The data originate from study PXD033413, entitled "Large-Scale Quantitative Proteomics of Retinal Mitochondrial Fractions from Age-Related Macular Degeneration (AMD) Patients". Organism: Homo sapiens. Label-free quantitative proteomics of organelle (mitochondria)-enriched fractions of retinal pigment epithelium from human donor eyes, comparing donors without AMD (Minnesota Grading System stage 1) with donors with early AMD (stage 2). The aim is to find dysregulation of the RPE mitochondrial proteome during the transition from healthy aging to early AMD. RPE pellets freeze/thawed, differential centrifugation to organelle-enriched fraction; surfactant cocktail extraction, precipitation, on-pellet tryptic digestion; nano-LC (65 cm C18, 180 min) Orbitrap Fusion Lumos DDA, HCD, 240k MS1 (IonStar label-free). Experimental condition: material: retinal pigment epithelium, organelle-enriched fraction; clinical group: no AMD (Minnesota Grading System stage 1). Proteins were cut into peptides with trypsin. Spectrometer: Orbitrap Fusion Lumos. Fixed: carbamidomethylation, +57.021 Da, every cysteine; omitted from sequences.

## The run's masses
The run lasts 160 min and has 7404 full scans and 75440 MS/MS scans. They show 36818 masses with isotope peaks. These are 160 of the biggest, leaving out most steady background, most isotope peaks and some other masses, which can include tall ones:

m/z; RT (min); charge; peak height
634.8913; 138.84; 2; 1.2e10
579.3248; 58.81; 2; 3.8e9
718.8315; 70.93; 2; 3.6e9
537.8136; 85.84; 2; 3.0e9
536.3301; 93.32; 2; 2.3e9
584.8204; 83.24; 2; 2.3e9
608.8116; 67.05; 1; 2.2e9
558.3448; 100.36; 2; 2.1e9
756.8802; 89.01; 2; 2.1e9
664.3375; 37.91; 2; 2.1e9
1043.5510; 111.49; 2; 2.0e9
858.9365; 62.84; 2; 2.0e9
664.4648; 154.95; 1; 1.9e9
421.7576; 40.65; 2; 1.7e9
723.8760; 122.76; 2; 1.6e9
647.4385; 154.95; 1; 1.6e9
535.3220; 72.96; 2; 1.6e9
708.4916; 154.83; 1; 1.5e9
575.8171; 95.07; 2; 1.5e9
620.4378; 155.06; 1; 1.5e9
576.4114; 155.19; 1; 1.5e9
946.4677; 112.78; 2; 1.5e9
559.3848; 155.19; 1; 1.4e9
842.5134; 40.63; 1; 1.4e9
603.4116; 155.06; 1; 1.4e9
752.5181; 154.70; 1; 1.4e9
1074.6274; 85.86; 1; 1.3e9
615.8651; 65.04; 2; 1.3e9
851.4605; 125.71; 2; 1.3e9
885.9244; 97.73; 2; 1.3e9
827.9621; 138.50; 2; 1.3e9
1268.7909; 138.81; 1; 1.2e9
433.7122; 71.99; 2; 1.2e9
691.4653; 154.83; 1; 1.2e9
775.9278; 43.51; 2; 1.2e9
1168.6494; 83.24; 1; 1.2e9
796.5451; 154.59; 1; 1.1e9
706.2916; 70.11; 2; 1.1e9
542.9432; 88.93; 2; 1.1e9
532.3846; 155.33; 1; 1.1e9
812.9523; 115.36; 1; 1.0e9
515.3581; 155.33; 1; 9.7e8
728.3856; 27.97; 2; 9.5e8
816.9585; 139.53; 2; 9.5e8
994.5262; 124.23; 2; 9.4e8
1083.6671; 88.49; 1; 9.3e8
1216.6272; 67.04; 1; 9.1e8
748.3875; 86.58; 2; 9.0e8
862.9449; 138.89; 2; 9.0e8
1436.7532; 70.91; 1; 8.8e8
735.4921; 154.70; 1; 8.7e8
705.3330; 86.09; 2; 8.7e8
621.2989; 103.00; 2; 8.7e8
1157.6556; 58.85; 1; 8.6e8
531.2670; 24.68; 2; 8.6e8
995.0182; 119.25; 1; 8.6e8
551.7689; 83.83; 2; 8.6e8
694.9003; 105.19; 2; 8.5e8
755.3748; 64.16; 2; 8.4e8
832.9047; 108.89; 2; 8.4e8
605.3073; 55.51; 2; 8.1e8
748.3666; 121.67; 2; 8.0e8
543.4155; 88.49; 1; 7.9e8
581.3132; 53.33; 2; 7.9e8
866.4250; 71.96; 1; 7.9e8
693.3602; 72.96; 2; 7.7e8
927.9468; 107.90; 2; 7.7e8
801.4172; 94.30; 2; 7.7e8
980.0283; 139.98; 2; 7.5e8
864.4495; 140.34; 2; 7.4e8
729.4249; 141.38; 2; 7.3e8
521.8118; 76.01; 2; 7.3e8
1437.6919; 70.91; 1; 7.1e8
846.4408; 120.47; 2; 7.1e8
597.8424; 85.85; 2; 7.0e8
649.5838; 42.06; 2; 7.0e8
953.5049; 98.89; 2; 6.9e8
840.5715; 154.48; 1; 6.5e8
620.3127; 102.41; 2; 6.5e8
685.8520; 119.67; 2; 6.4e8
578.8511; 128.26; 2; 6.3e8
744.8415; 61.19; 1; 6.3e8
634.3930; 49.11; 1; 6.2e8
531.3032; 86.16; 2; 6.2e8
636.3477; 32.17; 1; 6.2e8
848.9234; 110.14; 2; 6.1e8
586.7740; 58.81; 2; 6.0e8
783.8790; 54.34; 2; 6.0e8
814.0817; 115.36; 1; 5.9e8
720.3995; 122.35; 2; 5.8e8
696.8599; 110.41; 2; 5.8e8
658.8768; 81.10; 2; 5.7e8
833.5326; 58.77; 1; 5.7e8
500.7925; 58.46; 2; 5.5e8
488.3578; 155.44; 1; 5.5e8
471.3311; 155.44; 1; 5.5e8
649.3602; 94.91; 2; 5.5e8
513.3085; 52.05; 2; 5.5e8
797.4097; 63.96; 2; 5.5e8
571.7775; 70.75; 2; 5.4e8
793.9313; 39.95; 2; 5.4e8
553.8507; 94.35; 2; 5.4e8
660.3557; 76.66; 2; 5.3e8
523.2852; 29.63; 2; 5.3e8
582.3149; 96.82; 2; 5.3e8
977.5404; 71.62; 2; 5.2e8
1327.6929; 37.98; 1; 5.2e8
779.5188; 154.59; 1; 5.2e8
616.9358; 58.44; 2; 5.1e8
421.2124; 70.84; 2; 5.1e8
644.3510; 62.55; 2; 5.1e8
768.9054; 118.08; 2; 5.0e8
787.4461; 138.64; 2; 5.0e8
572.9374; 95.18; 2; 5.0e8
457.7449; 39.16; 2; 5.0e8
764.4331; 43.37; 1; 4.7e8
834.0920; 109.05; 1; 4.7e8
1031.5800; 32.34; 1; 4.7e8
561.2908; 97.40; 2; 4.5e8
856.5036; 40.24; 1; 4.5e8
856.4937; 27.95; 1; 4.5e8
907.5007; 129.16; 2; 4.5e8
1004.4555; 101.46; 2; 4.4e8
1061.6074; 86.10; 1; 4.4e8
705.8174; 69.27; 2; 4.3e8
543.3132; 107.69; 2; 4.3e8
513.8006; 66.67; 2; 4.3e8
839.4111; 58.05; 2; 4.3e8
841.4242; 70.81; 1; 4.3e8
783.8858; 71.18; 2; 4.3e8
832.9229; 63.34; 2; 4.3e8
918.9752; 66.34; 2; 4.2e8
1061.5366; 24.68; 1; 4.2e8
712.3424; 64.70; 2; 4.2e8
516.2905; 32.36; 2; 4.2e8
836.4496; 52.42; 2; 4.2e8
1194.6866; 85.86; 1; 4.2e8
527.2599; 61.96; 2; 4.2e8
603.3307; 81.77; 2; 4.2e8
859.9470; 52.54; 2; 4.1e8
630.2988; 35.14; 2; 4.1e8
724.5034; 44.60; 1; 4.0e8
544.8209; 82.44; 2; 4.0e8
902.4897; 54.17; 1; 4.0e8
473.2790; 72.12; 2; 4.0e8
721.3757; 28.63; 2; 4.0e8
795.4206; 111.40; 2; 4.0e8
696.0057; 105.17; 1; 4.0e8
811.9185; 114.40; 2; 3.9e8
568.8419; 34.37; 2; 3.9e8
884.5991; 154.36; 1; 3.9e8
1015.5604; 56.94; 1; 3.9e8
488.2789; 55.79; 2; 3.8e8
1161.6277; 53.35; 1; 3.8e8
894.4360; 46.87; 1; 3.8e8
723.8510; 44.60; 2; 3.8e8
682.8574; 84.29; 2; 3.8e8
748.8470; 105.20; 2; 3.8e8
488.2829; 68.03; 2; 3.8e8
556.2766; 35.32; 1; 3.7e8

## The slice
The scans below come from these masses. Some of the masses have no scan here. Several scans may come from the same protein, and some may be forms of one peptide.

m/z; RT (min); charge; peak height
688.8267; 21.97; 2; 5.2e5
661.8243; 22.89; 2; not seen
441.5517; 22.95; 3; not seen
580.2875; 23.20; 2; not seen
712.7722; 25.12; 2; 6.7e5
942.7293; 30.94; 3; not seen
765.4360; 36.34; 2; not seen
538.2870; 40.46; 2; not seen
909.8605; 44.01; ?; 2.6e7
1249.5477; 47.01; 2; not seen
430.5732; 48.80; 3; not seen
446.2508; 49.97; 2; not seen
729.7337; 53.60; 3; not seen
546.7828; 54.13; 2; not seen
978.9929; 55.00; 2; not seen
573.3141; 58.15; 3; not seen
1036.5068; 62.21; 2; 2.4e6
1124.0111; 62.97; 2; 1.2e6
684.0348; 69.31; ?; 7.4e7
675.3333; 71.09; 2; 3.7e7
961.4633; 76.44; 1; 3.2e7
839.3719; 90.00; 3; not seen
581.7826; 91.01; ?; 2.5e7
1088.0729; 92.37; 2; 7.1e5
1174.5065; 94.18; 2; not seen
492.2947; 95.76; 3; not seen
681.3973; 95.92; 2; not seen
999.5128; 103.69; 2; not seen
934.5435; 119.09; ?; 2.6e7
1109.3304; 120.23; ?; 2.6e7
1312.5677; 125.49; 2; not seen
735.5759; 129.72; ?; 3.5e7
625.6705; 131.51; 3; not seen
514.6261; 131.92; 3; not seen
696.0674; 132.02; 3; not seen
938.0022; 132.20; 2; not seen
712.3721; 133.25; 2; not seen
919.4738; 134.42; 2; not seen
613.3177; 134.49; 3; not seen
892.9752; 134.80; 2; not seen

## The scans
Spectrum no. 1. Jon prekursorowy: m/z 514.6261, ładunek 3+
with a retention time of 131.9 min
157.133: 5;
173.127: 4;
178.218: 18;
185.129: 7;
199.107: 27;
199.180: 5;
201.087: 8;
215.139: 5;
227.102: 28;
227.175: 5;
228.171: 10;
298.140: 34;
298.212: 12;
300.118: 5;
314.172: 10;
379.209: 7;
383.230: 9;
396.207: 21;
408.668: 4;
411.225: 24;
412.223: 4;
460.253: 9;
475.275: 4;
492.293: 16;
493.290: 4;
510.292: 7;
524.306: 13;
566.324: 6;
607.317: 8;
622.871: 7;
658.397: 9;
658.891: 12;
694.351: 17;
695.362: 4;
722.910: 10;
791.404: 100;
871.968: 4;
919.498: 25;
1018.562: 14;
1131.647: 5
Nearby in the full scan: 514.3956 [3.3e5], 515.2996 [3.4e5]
Matched peaks: 379.209 (y3), 492.293 (y4), 607.317 (y5), 694.351 (y6), 791.404 (y7), 396.207 (y7++), 919.498 (y8), 460.253 (y8++), 1018.562 (y9), 1131.647 (y10), 566.324 (y10++), 622.871 (y11++), 658.397 (y12++), 722.910 (y13++), 227.102 (b2), 298.140 (b3), 411.225 (b4), 524.306 (b5), 199.107 (a2), 383.230 (a4), 157.133 (internal AI-CO), 185.129 (internal AI), 199.180 (internal II-CO), 201.087 (internal EA), 227.175 (internal II), 228.171 (internal VK), 298.212 (internal AII), 300.118 (internal PSD), 314.172 (internal EAI)
Assignment: PEAIIVKPSDIFGR (prob. 99%)
From: NADH dehydrogenase [ubiquinone] 1 alpha subcomplex subunit 9, mitochondrial (NDUFA9, Q16795)

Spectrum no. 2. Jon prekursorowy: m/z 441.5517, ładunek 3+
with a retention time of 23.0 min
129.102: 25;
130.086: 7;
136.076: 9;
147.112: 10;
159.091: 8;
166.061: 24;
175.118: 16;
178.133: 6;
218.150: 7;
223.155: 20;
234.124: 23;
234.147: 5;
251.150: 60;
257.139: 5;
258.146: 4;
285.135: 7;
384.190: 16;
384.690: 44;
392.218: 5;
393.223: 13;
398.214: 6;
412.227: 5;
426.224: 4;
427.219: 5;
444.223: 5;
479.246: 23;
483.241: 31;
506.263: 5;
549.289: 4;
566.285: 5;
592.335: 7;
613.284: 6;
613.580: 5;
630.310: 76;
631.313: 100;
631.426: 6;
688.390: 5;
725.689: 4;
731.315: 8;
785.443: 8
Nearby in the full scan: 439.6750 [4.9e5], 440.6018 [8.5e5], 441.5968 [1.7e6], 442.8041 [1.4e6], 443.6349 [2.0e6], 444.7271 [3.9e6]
Matched peaks: 147.112 (y1), 234.147 (y2), 392.218 (y4), 479.246 (y5), 592.335 (y6), 731.315 (b7), 129.102 (y1-H2O), 130.086 (y1-NH3)
Assignment: KVDDGSELSSASK (prob. 90%)
From: Medium-wave-sensitive opsin 2 (OPN1MW2, P0DN77) (or a close relative)

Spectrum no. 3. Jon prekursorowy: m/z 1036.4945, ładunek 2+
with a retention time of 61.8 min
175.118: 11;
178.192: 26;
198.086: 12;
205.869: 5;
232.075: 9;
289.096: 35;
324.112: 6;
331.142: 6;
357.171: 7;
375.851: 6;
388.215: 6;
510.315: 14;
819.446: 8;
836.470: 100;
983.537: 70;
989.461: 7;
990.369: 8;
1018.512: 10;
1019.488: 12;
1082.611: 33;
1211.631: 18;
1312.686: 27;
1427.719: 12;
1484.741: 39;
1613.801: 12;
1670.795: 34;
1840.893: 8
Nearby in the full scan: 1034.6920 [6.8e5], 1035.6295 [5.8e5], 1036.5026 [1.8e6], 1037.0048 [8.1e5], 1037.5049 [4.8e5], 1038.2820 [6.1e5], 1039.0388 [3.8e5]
Matched peaks: 175.118 (y1), 510.315 (y4), 836.470 (y7), 983.537 (y8), 1082.611 (y9), 1211.631 (y10), 1312.686 (y11), 1427.719 (y12), 1484.741 (y13), 1613.801 (y14), 1670.795 (y15), 1840.893 (y17), 232.075 (b2), 289.096 (b3), 990.369 (b10), 819.446 (y7-NH3), 331.142 (internal CGL)
Assignment: ACGLGEGDTEVFPTQHVVR (prob. 99%)
From: Non-lysosomal glucosylceramidase (GBA2, Q9HCG7)

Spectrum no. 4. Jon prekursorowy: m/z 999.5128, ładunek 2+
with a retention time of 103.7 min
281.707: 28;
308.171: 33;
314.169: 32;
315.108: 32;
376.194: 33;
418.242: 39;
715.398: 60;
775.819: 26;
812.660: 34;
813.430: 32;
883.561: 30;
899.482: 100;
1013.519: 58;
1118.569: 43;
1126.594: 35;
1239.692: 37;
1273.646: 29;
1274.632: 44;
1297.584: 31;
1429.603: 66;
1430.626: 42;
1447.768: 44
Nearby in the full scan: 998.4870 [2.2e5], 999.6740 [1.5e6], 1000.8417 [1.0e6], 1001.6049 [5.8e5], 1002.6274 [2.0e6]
Matched peaks: 715.398 (y7), 899.482 (y9), 1013.519 (y10), 1126.594 (y11), 1239.692 (y12), 315.108 (b3)
Assignment: GPCTLETLINPSPSVADVK (prob. 90%)
From: Ral GTPase-activating protein subunit alpha-2 (RALGAPA2, Q2PPJ7)

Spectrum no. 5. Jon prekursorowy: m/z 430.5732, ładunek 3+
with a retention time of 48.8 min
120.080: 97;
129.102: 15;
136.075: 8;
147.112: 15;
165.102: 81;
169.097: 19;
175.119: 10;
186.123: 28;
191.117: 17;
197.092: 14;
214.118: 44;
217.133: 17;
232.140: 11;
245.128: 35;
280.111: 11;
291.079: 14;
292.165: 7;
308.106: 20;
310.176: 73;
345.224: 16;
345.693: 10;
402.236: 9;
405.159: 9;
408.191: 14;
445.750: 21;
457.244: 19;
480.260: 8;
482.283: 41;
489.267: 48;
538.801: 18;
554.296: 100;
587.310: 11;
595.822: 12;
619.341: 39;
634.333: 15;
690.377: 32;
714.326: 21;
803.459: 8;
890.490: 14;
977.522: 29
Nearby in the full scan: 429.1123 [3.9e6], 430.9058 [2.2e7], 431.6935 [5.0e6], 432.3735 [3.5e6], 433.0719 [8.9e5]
Matched peaks: 175.119 (y1), 232.140 (y2), 345.224 (y3), 482.283 (y4), 619.341 (y5), 310.176 (y5++), 690.377 (y6), 345.693 (y6++), 803.459 (y7), 402.236 (y7++), 890.490 (y8), 445.750 (y8++), 977.522 (y9), 489.267 (y9++), 538.801 (y10++), 595.822 (y11++), 214.118 (b2), 480.260 (y9-H2O++), 587.310 (y11-NH3++), 197.092 (b2-NH3), 186.123 (a2)
Assignment: VNVSSLAHHLGR (prob. 99%)
From: Retinol dehydrogenase 11 (RDH11, Q8TC12)

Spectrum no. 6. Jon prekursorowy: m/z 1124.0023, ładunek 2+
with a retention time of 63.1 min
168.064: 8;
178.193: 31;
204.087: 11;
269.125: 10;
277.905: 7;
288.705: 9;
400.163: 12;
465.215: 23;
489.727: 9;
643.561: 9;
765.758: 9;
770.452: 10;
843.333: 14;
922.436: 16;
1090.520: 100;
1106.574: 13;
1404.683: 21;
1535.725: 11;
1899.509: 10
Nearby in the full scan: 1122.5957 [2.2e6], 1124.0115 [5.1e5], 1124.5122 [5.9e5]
Matched peaks: 465.215 (y4), 922.436 (y8), 1090.520 (y10), 1404.683 (y14), 1535.725 (y15), 843.333 (b8), 269.125 (internal PGN)
Assignment: (+42.01)-GTQDPGNMGTGVPASEQISCAK (prob. 60%); or anything else (prob. 40%)
From: Non-lysosomal glucosylceramidase (GBA2, Q9HCG7), if the peptide is right

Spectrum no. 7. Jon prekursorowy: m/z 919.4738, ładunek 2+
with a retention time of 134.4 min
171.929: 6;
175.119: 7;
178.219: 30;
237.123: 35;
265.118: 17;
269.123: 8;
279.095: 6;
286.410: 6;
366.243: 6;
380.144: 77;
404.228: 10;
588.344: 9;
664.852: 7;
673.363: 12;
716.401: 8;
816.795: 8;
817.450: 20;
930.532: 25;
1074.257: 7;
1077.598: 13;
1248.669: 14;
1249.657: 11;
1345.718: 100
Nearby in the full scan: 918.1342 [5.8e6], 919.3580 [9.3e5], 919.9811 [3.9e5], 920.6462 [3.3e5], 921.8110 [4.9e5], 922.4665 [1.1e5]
Matched peaks: 175.119 (y1), 404.228 (y3), 588.344 (y5), 716.401 (y6), 817.450 (y7), 930.532 (y8), 1077.598 (y9), 1248.669 (y11), 1345.718 (y12), 673.363 (y12++), 265.118 (b2), 380.144 (b3), 664.852 (y12-NH3++), 237.123 (a2), 269.123 (internal PGN), 279.095 (internal YD)
Assignment: TYDLPGNFLTQALTQR (prob. 99%)
From: E3 UFM1-protein ligase 1 (UFL1, O94874)

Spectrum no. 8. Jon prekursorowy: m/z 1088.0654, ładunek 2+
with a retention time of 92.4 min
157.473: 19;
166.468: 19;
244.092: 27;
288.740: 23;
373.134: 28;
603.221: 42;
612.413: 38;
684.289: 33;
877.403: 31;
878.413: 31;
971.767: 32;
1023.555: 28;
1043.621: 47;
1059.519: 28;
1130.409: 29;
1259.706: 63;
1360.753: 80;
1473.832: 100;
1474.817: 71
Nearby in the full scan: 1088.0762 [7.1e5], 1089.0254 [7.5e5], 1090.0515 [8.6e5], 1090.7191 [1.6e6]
Matched peaks: 612.413 (y5), 1043.621 (y9), 1259.706 (y11), 1360.753 (y12), 1473.832 (y13), 603.221 (b5), 684.289 (b6-H2O), 244.092 (internal DQ), 373.134 (internal EDQ)
Assignment: TEDQEVITTDFGQVVLRPK (prob. 90%)
From: Sickle tail protein homolog (KIAA1217, Q5T5P2)

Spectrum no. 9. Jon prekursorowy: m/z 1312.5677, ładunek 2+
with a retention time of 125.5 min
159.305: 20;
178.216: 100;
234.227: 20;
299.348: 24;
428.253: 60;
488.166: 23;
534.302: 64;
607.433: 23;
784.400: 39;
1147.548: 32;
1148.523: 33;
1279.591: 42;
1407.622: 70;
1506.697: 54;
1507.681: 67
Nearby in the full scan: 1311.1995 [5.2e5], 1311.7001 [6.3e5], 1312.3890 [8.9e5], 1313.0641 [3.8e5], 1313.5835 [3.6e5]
Matched peaks: 534.302 (y4), 784.400 (y6), 1147.548 (y9), 1407.622 (y11), 1506.697 (y12), 488.166 (internal EDNE)
Assignment: SSLEDNEDDIVEMSEFSYPVYR (prob. 60%); or anything else (prob. 40%)
From: RCC1 and BTB domain-containing protein 2 (RCBTB2, O95199), if the peptide is right

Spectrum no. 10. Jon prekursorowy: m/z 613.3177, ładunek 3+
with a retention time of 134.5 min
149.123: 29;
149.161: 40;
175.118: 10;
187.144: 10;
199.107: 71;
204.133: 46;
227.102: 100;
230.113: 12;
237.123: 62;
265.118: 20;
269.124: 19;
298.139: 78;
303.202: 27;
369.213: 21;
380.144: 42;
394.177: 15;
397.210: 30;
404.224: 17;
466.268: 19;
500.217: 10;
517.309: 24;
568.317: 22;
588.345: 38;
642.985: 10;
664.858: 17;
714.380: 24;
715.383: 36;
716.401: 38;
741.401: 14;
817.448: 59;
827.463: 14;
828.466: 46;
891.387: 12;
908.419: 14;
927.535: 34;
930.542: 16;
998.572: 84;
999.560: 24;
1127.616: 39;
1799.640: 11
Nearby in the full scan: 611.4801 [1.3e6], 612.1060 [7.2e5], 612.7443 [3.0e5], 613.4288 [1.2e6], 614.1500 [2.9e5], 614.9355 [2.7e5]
The same neutral mass as scan 7, at another charge and at about the same time. The peaks in common include that scan's b2, b3, y1, y3, y5, y6, y7 and y8.
Matched peaks: 175.118 (y1), 404.224 (y3), 517.309 (y4), 588.345 (y5), 716.401 (y6), 817.448 (y7), 930.542 (y8), 265.118 (b2), 380.144 (b3), 908.419 (b8), 664.858 (y12-NH3++), 891.387 (b8-NH3), 237.123 (a2), 269.124 (internal PGN)
Assignment: TYDLPGNFLTQALTQR (prob. 99%)
From: E3 UFM1-protein ligase 1 (UFL1, O94874)

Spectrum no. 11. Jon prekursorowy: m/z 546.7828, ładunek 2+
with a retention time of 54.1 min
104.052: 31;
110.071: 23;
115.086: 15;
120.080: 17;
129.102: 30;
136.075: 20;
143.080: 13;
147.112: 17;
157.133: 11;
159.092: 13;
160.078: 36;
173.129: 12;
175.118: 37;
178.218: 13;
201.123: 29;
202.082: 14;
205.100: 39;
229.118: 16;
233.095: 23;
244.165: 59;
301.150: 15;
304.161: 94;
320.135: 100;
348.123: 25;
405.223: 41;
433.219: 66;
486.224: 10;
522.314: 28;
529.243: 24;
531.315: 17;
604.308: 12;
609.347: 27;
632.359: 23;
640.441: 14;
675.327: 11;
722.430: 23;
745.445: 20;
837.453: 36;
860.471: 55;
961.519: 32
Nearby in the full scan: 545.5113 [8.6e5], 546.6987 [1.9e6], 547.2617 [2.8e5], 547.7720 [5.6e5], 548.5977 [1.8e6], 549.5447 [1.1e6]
Matched peaks: 147.112 (y1), 244.165 (y2), 531.315 (y5), 632.359 (y6), 745.445 (y7), 860.471 (y8), 961.519 (y9), 233.095 (b2), 348.123 (b3), 129.102 (y1-H2O), 205.100 (a2), 104.052 (imm M)
Assignment: MTDLTSSIPK (prob. 99%)
From: Translation initiation factor eIF2B subunit gamma (EIF2B3, Q9NR50)

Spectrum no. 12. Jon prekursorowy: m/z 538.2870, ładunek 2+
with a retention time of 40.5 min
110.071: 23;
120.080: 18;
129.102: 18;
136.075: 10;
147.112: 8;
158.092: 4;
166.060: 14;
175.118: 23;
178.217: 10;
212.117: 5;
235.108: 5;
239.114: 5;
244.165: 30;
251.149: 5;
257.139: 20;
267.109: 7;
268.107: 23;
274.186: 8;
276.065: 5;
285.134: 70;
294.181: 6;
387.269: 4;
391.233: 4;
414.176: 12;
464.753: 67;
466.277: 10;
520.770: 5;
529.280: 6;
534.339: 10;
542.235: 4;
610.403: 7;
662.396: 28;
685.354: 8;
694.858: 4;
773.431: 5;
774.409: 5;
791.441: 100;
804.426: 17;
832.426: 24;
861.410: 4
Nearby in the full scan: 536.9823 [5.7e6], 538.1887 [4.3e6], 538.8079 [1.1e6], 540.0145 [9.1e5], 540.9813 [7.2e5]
Matched peaks: 175.118 (y1), 274.186 (y2), 387.269 (y3), 534.339 (y4), 662.396 (y5), 791.441 (y6), 464.753 (y7++), 285.134 (b2), 414.176 (b3), 542.235 (b4), 158.092 (y1-NH3), 773.431 (y6-H2O), 774.409 (y6-NH3), 257.139 (a2), 529.280 (parent-H2O++), 239.114 (internal HE-CO), 267.109 (internal HE), 110.071 (imm H), 120.080 (imm F)
Assignment: FHEQFIVR (prob. 99%)
From: Fragile X messenger ribonucleoprotein 1 (FMR1, Q06787)

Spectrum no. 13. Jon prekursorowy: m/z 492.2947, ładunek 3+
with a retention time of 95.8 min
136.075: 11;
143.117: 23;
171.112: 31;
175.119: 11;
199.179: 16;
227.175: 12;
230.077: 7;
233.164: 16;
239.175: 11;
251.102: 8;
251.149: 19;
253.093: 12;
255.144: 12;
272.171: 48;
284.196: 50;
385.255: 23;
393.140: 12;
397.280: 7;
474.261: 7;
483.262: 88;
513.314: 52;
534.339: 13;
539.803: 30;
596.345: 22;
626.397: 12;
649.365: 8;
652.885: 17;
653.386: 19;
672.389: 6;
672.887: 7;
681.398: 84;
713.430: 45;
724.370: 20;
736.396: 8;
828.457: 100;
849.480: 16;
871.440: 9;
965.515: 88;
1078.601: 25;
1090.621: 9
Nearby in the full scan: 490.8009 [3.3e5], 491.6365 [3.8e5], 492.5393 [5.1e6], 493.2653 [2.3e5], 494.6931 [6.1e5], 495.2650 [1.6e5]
Matched peaks: 175.119 (y1), 272.171 (y2), 385.255 (y3), 513.314 (y4), 626.397 (y5), 713.430 (y6), 828.457 (y7), 965.515 (y8), 483.262 (y8++), 1078.601 (y9), 539.803 (y9++), 596.345 (y10++), 652.885 (y11++), 681.398 (y12++), 171.112 (b2), 284.196 (b3), 397.280 (b4), 849.480 (b8), 1090.621 (b10), 255.144 (y2-NH3), 672.389 (y12-H2O++), 672.887 (y12-NH3++), 143.117 (a2), 199.179 (internal LL-CO), 227.175 (internal LL), 251.149 (internal LH), 253.093 (internal HD), 653.386 (y11++ M+1)
Assignment: LGLLLHDSIQIPR (prob. 99%)
From: Dystrophin (DMD, P11532)

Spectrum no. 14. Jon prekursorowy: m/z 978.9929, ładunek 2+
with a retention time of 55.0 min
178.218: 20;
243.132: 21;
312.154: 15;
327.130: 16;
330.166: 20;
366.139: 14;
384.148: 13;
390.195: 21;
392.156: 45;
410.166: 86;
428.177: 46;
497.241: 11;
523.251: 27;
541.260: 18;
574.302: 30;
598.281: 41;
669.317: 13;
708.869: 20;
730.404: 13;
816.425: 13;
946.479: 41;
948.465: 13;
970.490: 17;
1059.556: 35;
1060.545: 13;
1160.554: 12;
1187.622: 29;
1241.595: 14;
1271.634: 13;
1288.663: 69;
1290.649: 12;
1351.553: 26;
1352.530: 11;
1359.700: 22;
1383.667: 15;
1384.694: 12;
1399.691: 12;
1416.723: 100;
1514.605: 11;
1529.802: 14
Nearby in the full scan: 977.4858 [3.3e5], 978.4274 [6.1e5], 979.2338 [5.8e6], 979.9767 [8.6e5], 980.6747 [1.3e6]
Matched peaks: 574.302 (y5), 730.404 (y6), 946.479 (y8), 1059.556 (y9), 1187.622 (y10), 1288.663 (y11), 1359.700 (y12), 1416.723 (y13), 708.869 (y13++), 1529.802 (y14), 327.130 (b3), 428.177 (b4), 541.260 (b5), 598.281 (b6), 669.317 (b7), 1383.667 (b13), 1271.634 (y11-NH3), 1399.691 (y13-NH3), 410.166 (b4-H2O), 523.251 (b5-H2O), 970.490 (parent-NH3++)
Assignment: (-17.03)-QNTTLGATQLSERPACVK (prob. 99%)
From: Phosphatidylinositol 4-kinase alpha (PI4KA, P42356)
Likely also present: LESLYSDEEDESAVGADK, 2+, precursor 978.93. Ions: 243.132 (b2), 330.166 (b3), 390.195 (y4), 1351.553 (y13), 1514.605 (y14)

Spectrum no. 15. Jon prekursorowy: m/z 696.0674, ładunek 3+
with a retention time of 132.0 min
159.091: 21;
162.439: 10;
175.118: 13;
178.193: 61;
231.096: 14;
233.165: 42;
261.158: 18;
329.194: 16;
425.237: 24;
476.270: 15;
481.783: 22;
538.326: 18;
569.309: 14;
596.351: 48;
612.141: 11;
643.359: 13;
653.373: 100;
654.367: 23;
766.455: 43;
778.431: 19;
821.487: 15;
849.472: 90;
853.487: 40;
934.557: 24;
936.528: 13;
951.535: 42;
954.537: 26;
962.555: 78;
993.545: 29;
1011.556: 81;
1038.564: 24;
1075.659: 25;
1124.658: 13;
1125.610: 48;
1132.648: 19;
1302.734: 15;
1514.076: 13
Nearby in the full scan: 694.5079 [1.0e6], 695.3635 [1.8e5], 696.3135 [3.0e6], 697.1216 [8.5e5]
Matched peaks: 175.118 (y1), 329.194 (y3), 596.351 (y6), 653.373 (y7), 766.455 (y8), 853.487 (y9), 954.537 (y10), 1011.556 (y11), 1124.658 (y12), 778.431 (b7), 849.472 (b8), 425.237 (b8++), 962.555 (b9), 481.783 (b9++), 538.326 (b10++), 1132.648 (b11), 936.528 (y10-H2O), 993.545 (y11-H2O), 1302.734 (b13-H2O), 934.557 (a9), 159.091 (imm W)
Assignment: RPPALGWALLGTSLGPGLGPR (prob. 99%)
From: Peroxisomal ATPase PEX6 (PEX6, Q13608)

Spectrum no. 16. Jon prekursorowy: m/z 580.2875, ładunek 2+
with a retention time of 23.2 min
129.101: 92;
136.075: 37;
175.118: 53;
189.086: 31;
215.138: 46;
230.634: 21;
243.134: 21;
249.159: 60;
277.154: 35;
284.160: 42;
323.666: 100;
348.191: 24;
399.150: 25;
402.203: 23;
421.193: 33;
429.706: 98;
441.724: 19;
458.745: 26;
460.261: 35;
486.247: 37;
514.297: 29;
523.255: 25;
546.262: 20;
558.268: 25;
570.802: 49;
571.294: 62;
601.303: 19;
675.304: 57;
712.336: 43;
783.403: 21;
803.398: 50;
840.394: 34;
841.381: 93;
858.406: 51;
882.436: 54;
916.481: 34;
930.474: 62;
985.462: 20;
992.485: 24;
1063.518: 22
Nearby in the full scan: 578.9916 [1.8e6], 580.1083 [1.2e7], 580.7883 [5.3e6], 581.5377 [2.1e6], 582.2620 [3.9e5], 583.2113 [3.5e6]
Matched peaks: 175.118 (y1), 460.261 (y3), 323.666 (y5++), 858.406 (y7), 429.706 (y7++), 486.247 (y8++), 189.086 (b2), 985.462 (b9), 840.394 (y7-H2O), 841.381 (y7-NH3), 421.193 (y7-NH3++), 284.160 (b3-H2O), 215.138 (internal TL), 399.150 (internal PDAD)
Assignment: STLPDADRER (prob. 99%)
From: Alpha-actinin-4 (ACTN4, O43707)

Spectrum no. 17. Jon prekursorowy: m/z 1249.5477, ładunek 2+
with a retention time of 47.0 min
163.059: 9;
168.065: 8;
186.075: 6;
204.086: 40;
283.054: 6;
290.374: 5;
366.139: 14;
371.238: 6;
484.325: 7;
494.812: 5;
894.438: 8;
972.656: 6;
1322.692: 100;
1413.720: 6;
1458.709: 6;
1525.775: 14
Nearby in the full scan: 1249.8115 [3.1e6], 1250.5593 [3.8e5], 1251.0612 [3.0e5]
Matched peaks: 371.238 (y3), 484.325 (y4), 168.065 (oxonium HexNAc-2H2O), 186.075 (oxonium HexNAc-H2O), 204.086 (oxonium HexNAc), 366.139 (oxonium HexHexNAc), 1322.692 (Y1), 1525.775 (Y2)
Assignment: TYN(+1378.48)ASVLPVR (prob. 90%)
From: GPI-anchor transamidase component PIGS (PIGS, Q96S52)

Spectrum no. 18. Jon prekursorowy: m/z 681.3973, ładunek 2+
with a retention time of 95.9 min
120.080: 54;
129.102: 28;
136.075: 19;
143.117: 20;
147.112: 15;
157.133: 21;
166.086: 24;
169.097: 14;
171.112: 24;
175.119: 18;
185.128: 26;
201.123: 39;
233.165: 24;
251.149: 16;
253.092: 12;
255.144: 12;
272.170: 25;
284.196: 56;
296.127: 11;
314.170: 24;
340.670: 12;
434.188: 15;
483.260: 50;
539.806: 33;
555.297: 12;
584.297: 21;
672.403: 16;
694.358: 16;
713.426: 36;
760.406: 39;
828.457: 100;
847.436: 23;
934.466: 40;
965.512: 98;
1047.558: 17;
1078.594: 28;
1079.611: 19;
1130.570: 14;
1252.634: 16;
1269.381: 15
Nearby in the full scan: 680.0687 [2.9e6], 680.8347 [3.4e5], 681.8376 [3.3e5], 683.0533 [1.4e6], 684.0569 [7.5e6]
Compared with scan 13, this peptide measures about 113.08 Da lighter. The peaks in common include scan 13's y1, y2, y6, y7, y8, y8++, y9 and y9++. Shifted by that mass: scan 13's b3 to 171.112 (b2 here), b4 to 284.196 (b3 here).
Matched peaks: 175.119 (y1), 272.170 (y2), 713.426 (y6), 828.457 (y7), 965.512 (y8), 483.260 (y8++), 1078.594 (y9), 539.806 (y9++), 171.112 (b2), 284.196 (b3), 255.144 (y2-NH3), 143.117 (a2), 201.123 (internal SI), 251.149 (internal LH), 253.092 (internal HD)
Assignment: GLLLHDSIQIPR (prob. 99%)
From: Dystrophin (DMD, P11532)

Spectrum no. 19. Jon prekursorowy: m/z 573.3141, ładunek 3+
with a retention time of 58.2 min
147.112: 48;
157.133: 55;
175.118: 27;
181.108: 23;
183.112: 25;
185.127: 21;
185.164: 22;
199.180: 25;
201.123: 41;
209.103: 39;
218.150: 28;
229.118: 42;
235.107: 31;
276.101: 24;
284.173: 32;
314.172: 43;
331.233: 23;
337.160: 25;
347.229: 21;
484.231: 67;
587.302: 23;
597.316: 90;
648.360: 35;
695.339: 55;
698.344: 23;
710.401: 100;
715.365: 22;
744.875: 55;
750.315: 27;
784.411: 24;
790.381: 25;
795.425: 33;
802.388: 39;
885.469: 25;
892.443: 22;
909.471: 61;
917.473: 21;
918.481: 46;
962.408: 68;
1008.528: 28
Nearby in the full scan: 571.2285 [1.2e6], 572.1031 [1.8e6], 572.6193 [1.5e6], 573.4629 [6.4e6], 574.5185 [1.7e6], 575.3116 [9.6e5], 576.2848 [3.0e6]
Matched peaks: 147.112 (y1), 284.173 (y2), 648.360 (y5), 795.425 (y6), 909.471 (y7), 1008.528 (y8), 209.103 (b2), 337.160 (b3), 484.231 (b4), 597.316 (b5), 710.401 (b6), 892.443 (y7-NH3), 181.108 (a2)
Assignment: HAQFLLVNFNHIHK (prob. 99%)
From: Phosphatidylinositol 4-kinase alpha (PI4KA, P42356)

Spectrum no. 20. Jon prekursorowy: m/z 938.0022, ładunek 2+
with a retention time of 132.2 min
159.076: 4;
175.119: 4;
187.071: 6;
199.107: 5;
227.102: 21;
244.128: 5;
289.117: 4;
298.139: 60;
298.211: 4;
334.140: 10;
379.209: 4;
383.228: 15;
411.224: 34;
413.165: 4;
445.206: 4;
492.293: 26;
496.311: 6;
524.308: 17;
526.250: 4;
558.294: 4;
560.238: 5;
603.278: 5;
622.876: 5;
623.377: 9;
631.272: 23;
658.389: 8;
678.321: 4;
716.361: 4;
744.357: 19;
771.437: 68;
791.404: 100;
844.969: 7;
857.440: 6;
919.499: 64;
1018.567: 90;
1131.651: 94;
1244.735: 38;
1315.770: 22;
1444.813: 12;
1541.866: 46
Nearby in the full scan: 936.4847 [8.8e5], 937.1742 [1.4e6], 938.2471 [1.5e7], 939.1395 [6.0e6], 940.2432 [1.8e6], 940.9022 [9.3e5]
Against scan 1, this peptide measures about 333.13 Da heavier. Shared peaks include scan 1's y3, y4, y7, y8, y9, y10, y11++ and y12++. Shifted by that mass: scan 1's b2 to 560.238 (b5 here), b3 to 631.272 (b6 here), b4 to 744.357 (b7 here), b5 to 857.440 (b8 here).
Matched peaks: 175.119 (y1), 379.209 (y3), 492.293 (y4), 791.404 (y7), 919.499 (y8), 1018.567 (y9), 1131.651 (y10), 1244.735 (y11), 622.876 (y11++), 1315.770 (y12), 658.389 (y12++), 1444.813 (y13), 1541.866 (y14), 771.437 (y14++), 844.969 (y15++), 187.071 (b2), 334.140 (b3), 560.238 (b5), 631.272 (b6), 744.357 (b7), 857.440 (b8), 159.076 (a2), 603.278 (a6), 716.361 (a7), 199.107 (internal PE-CO), 227.102 (internal PE), 298.139 (internal PEA), 298.211 (internal AII), 411.224 (internal PEAI), 445.206 (internal AFPE), 524.308 (internal PEAII), 623.377 (internal PEAIIV)
Assignment: DAFPEAIIVKPSDIFGR (prob. 99%)
From: NADH dehydrogenase [ubiquinone] 1 alpha subcomplex subunit 9, mitochondrial (NDUFA9, Q16795)

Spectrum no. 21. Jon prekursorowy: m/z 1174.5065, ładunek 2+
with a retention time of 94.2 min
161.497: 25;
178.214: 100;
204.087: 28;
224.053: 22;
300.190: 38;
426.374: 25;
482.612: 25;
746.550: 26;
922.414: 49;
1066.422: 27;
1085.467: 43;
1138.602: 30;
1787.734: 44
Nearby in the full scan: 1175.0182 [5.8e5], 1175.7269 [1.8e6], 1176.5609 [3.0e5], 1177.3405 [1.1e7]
Matched peaks: 922.414 (y8), 1085.467 (y9), 1787.734 (y15), 300.190 (b3)
Assignment: SVLFNPDGCCLYSGCQDSLR (prob. 60%); or anything else (prob. 40%)
From: Katanin p80 WD40 repeat-containing subunit B1 (KATNB1, Q9BVA0), if the peptide is right

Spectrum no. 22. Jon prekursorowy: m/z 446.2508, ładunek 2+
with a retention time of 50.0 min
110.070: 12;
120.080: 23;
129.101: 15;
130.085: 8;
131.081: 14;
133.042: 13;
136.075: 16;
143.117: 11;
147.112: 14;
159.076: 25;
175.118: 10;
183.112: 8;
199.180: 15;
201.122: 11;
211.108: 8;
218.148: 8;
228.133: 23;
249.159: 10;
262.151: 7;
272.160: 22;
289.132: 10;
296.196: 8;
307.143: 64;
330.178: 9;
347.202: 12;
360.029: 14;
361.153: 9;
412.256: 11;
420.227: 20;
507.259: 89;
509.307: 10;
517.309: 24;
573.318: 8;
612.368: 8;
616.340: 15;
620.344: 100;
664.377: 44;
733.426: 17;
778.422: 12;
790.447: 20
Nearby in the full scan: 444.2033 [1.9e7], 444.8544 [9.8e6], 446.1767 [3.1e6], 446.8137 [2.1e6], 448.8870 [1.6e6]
Matched peaks: 147.112 (y1), 307.143 (y2), 420.227 (y3), 507.259 (y4), 620.344 (y5), 733.426 (y6), 790.447 (y7), 159.076 (b2), 272.160 (b3), 129.101 (y1-H2O), 130.085 (y1-NH3), 289.132 (y2-H2O), 131.081 (a2), 183.112 (internal IS-H2O), 201.122 (internal IS), 361.153 (internal SLC), 133.042 (imm C(cam))
Assignment: TGIISLCK (prob. 99%)
From: Dystrophin (DMD, P11532)

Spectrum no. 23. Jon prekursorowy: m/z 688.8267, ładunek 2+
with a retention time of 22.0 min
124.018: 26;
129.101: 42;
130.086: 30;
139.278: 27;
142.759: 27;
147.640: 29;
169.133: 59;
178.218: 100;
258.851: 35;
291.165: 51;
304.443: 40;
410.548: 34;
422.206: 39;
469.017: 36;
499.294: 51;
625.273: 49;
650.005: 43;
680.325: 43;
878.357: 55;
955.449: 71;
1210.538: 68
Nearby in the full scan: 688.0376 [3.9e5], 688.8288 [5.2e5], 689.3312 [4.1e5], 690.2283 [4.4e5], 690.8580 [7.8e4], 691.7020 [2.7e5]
Matched peaks: 291.165 (y3), 422.206 (y4), 878.357 (y8), 499.294 (b4), 955.449 (b8), 129.101 (y1-H2O), 130.086 (y1-NH3), 680.325 (parent-NH3++)
Assignment: RDVKPDEDMSGK (prob. 90%)
From: Sickle tail protein homolog (KIAA1217, Q5T5P2)

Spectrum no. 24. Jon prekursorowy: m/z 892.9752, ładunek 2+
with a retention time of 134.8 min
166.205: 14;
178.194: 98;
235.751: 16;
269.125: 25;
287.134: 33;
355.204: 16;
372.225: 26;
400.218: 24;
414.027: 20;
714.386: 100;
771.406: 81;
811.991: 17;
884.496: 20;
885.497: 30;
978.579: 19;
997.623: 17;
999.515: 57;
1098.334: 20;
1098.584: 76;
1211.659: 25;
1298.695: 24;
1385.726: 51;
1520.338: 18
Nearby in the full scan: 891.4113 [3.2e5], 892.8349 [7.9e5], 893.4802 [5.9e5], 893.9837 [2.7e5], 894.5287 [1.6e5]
Matched peaks: 714.386 (y6), 771.406 (y7), 884.496 (y8), 999.515 (y9), 1098.584 (y10), 1211.659 (y11), 1298.695 (y12), 1385.726 (y13), 287.134 (b4), 400.218 (b5), 269.125 (b4-H2O), 372.225 (a5)
Assignment: SAAGLSSLVDLGPPLMEK (prob. 99%)
From: Sickle tail protein homolog (KIAA1217, Q5T5P2)

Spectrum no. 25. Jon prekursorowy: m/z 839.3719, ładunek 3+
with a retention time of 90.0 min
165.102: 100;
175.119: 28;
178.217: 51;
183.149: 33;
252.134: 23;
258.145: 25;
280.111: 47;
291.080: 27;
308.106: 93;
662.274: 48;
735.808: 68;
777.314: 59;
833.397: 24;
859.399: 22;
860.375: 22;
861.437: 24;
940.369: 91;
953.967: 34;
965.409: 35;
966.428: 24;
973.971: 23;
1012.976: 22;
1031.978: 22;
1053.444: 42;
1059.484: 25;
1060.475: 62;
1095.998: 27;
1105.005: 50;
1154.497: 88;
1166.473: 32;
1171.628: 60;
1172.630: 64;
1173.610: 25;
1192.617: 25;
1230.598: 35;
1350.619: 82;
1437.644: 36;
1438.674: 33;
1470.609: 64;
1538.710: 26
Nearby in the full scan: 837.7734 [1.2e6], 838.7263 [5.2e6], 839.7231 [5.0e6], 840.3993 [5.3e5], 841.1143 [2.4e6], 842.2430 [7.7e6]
Matched peaks: 662.274 (y5), 777.314 (y6), 940.369 (y7), 1053.444 (y8), 1154.497 (y9), 1350.619 (y11), 1437.644 (y12), 1538.710 (y13), 973.971 (y17++), 1105.005 (y19++), 308.106 (b2), 1166.473 (b10), 1095.998 (y19-H2O++), 280.111 (a2)
Assignment: FCFDAISHTSPVTLYDCHSMK (prob. 99%)
From: Polypeptide N-acetylgalactosaminyltransferase 10 (GALNT10, Q86SR1)

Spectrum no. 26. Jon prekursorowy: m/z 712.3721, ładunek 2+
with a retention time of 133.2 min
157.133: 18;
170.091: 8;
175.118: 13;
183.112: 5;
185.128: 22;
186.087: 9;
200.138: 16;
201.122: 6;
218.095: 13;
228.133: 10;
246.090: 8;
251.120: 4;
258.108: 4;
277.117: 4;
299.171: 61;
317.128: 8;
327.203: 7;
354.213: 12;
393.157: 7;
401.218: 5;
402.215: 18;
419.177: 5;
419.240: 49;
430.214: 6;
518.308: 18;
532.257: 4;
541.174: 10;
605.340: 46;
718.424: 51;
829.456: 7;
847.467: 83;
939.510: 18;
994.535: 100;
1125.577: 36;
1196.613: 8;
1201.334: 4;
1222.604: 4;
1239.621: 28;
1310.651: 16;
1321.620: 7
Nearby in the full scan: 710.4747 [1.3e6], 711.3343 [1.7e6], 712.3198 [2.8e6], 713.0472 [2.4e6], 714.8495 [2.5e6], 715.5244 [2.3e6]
Matched peaks: 175.118 (y1), 419.240 (y3), 518.308 (y4), 605.340 (y5), 718.424 (y6), 847.467 (y7), 994.535 (y8), 1125.577 (y9), 1239.621 (y10), 1310.651 (y11), 185.128 (b2), 299.171 (b3), 430.214 (b4), 402.215 (y3-NH3), 829.456 (y7-H2O), 157.133 (a2), 183.112 (internal LS-H2O), 186.087 (internal AN), 201.122 (internal LS), 218.095 (internal NM-CO), 246.090 (internal NM), 277.117 (internal FE), 317.128 (internal ANM), 393.157 (internal NMF)
Assignment: IANMFELSVPFR (prob. 99%)
From: Dedicator of cytokinesis protein 7 (DOCK7, Q96N67)

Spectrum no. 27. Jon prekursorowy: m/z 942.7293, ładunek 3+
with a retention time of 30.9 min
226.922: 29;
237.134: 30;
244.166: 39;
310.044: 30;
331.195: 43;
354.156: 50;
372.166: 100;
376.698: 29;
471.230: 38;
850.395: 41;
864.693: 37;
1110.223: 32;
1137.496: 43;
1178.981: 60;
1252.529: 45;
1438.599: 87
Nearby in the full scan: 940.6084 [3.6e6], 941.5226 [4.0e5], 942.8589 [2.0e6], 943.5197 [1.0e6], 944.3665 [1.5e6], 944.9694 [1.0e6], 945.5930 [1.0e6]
Matched peaks: 244.166 (y2), 331.195 (y3), 850.395 (y7), 1137.496 (y10), 1252.529 (y11), 1438.599 (y13), 864.693 (y23+++), 372.166 (b3), 471.230 (b4), 354.156 (b3-H2O), 237.134 (internal HV)
Assignment: FSHVDSPNSECKGEDATDDQFESPK (prob. 90%)
From: Sickle tail protein homolog (KIAA1217, Q5T5P2)

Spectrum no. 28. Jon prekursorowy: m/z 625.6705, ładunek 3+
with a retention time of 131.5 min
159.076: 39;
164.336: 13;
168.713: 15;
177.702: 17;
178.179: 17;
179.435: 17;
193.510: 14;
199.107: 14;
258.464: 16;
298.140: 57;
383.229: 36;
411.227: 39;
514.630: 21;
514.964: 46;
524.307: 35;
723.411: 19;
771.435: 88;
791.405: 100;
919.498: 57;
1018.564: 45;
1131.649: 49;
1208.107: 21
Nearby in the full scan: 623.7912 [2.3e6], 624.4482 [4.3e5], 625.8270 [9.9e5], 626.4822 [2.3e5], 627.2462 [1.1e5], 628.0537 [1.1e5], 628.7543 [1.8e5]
Same neutral mass as scan 20, in a different charge state. Recurring here: that scan's y7, y8, y9, y10 and y14++.
Matched peaks: 791.405 (y7), 919.498 (y8), 1018.564 (y9), 1131.649 (y10), 771.435 (y14++), 514.630 (y14+++), 159.076 (a2), 298.140 (internal PEA), 524.307 (internal PEAII)
Assignment: DAFPEAIIVKPSDIFGR (prob. 90%)
From: NADH dehydrogenase [ubiquinone] 1 alpha subcomplex subunit 9, mitochondrial (NDUFA9, Q16795)

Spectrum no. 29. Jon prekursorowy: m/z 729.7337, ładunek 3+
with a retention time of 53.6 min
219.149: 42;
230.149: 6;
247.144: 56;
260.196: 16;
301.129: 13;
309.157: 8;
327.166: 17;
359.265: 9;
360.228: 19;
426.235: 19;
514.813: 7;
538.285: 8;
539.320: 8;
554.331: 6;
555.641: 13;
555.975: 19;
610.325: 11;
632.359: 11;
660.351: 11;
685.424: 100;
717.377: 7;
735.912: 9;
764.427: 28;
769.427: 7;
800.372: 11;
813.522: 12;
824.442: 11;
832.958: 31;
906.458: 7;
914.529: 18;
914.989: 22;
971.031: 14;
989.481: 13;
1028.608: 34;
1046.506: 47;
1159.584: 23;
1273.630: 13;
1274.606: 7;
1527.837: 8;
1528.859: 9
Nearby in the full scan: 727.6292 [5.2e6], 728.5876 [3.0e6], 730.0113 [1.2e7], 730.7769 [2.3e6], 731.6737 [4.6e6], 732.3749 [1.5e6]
Matched peaks: 260.196 (y2), 359.265 (y3), 685.424 (y6), 813.522 (y7), 1028.608 (y9), 514.813 (y9++), 735.912 (y14++), 1527.837 (y15), 764.427 (y15++), 832.958 (y16++), 971.031 (y18++), 247.144 (b2), 360.228 (b3), 660.351 (b5), 717.377 (b6), 989.481 (b9), 1046.506 (b10), 1159.584 (b11), 1273.630 (b12), 824.442 (y16-NH3++), 906.458 (b17-NH3++), 219.149 (a2), 632.359 (a5), 230.149 (internal TK), 301.129 (internal YH), 309.157 (internal PTQ-H2O), 327.166 (internal PTQ), 426.235 (internal PTQV), 539.320 (internal PTQVL)
Assignment: VFIYHGSANGINTKPTQVLK (prob. 99%)
From: Integrin alpha-6 (ITGA6, P23229)

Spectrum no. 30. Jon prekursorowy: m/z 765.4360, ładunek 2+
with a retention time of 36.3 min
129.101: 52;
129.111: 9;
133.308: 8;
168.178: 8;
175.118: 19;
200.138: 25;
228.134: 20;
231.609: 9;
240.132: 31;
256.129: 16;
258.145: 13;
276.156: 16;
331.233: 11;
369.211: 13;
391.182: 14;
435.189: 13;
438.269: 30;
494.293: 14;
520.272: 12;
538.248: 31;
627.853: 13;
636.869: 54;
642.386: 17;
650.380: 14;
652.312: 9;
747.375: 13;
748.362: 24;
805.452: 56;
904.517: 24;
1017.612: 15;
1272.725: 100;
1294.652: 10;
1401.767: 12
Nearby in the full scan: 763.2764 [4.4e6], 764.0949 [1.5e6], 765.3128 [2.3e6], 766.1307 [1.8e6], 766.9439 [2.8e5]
Matched peaks: 175.118 (y1), 642.386 (y5), 805.452 (y6), 904.517 (y7), 1017.612 (y8), 1272.725 (y11), 636.869 (y11++), 1401.767 (y12), 258.145 (b2), 627.853 (y11-H2O++), 240.132 (b2-H2O), 256.129 (internal PGT), 369.211 (internal PGTL)
Assignment: KEPGTLVYIEKPR (prob. 99%)
From: Sickle tail protein homolog (KIAA1217, Q5T5P2)

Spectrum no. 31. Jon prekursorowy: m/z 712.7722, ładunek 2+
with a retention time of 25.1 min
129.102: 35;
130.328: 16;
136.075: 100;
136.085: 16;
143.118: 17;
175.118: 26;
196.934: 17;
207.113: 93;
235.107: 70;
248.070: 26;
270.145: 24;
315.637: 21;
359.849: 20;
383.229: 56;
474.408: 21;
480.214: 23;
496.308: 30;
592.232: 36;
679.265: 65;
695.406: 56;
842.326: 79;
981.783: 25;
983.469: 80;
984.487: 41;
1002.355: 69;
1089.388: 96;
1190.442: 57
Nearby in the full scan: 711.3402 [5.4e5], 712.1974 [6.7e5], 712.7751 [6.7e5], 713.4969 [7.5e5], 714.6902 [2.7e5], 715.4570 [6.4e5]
Matched peaks: 175.118 (y1), 592.232 (y4), 679.265 (y5), 842.326 (y6), 1002.355 (y7), 1089.388 (y8), 1190.442 (y9), 235.107 (b2), 207.113 (a2), 248.070 (internal SC), 136.075 (imm Y)
Assignment: YATSCYSCCPR (prob. 99%)
From: Bifunctional coenzyme A synthase (COASY, Q13057)

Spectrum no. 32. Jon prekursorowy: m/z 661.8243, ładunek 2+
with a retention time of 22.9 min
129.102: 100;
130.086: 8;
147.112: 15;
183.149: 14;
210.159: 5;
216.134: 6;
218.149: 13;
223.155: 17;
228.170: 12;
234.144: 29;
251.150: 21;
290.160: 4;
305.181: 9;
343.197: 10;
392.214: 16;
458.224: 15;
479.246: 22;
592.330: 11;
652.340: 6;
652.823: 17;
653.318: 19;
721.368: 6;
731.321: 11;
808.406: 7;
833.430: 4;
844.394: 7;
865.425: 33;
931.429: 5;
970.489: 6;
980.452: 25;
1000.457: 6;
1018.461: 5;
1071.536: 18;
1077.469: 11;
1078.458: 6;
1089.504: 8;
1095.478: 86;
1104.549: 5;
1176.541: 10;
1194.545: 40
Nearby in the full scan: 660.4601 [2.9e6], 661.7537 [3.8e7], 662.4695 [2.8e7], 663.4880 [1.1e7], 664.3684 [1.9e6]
Same neutral mass as scan 2, at another charge and at about the same time. The peaks in common include scan 2's b7, y1, y2, y4, y5 and y6.
Matched peaks: 147.112 (y1), 234.144 (y2), 305.181 (y3), 392.214 (y4), 479.246 (y5), 592.330 (y6), 721.368 (y7), 808.406 (y8), 865.425 (y9), 980.452 (y10), 1095.478 (y11), 1194.545 (y12), 228.170 (b2), 343.197 (b3), 458.224 (b4), 731.321 (b7), 931.429 (b9), 1018.461 (b10), 1089.504 (b11), 1176.541 (b12), 129.102 (y1-H2O), 130.086 (y1-NH3), 216.134 (y2-H2O), 1077.469 (y11-H2O), 1078.458 (y11-NH3), 210.159 (b2-H2O), 1000.457 (b10-H2O), 652.823 (parent-H2O++), 653.318 (parent-NH3++)
Assignment: KVDDGSELSSASK (prob. 99%)
From: Medium-wave-sensitive opsin 2 (OPN1MW2, P0DN77) (or a close relative)

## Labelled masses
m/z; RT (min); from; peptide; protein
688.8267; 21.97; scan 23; RDVKPDEDMSGK; KIAA1217
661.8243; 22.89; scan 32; KVDDGSELSSASK; OPN1MW2 (or a close relative)
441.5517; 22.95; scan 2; KVDDGSELSSASK; OPN1MW2 (or a close relative)
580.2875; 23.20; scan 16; STLPDADRER; ACTN4
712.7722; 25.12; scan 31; YATSCYSCCPR; COASY
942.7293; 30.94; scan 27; FSHVDSPNSECKGEDATDDQFESPK; KIAA1217
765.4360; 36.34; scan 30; KEPGTLVYIEKPR; KIAA1217
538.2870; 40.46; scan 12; FHEQFIVR; FMR1
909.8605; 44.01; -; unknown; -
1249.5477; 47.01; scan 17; TYN(+1378.48)ASVLPVR; PIGS
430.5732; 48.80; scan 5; VNVSSLAHHLGR; RDH11
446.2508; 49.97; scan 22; TGIISLCK; DMD
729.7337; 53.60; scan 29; VFIYHGSANGINTKPTQVLK; ITGA6
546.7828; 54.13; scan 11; MTDLTSSIPK; EIF2B3
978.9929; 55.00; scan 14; (-17.03)-QNTTLGATQLSERPACVK; PI4KA
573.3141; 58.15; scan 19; HAQFLLVNFNHIHK; PI4KA
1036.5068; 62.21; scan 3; ACGLGEGDTEVFPTQHVVR; GBA2
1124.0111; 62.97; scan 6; (+42.01)-GTQDPGNMGTGVPASEQISCAK (uncertain); GBA2, if the peptide is right
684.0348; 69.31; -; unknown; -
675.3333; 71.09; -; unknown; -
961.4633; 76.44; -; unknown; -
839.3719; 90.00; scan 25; FCFDAISHTSPVTLYDCHSMK; GALNT10
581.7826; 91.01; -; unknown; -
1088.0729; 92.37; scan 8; TEDQEVITTDFGQVVLRPK; KIAA1217
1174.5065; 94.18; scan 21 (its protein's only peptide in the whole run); SVLFNPDGCCLYSGCQDSLR (uncertain); KATNB1, if the peptide is right (rests on one peptide)
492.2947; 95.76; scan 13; LGLLLHDSIQIPR; DMD
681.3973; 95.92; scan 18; GLLLHDSIQIPR; DMD
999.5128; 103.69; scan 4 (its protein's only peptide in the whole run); GPCTLETLINPSPSVADVK; RALGAPA2 (rests on one peptide)
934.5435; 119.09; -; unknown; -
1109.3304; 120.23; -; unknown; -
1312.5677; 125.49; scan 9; SSLEDNEDDIVEMSEFSYPVYR (uncertain); RCBTB2, if the peptide is right
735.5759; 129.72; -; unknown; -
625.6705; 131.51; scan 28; DAFPEAIIVKPSDIFGR; NDUFA9
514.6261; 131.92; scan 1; PEAIIVKPSDIFGR; NDUFA9
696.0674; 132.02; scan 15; RPPALGWALLGTSLGPGLGPR; PEX6
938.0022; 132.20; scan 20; DAFPEAIIVKPSDIFGR; NDUFA9
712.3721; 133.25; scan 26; IANMFELSVPFR; DOCK7
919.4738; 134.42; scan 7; TYDLPGNFLTQALTQR; UFL1
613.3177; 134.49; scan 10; TYDLPGNFLTQALTQR; UFL1
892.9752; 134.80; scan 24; SAAGLSSLVDLGPPLMEK; KIAA1217

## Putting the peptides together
- Scans 1, 20 and 28: 2 peptides of NADH dehydrogenase [ubiquinone] 1 alpha subcomplex subunit 9, mitochondrial (NDUFA9, Q16795). These scans cover residues 193-209 of its 377 residues.
- Scans 8, 23, 24, 27 and 30: 5 peptides of Sickle tail protein homolog (KIAA1217, Q5T5P2). These scans cover residues 371-382, 513-543, 1335-1353 and 1546-1570 of its 1943 residues.
- Scans 13, 18 and 22: 3 peptides of Dystrophin (DMD, P11532). These scans cover residues 3201-3208 and 3234-3246 of its 3685 residues.
- Scans 14 and 19: 2 peptides of Phosphatidylinositol 4-kinase alpha (PI4KA, P42356). These scans cover residues 967-980 and 1116-1133 of its 2102 residues.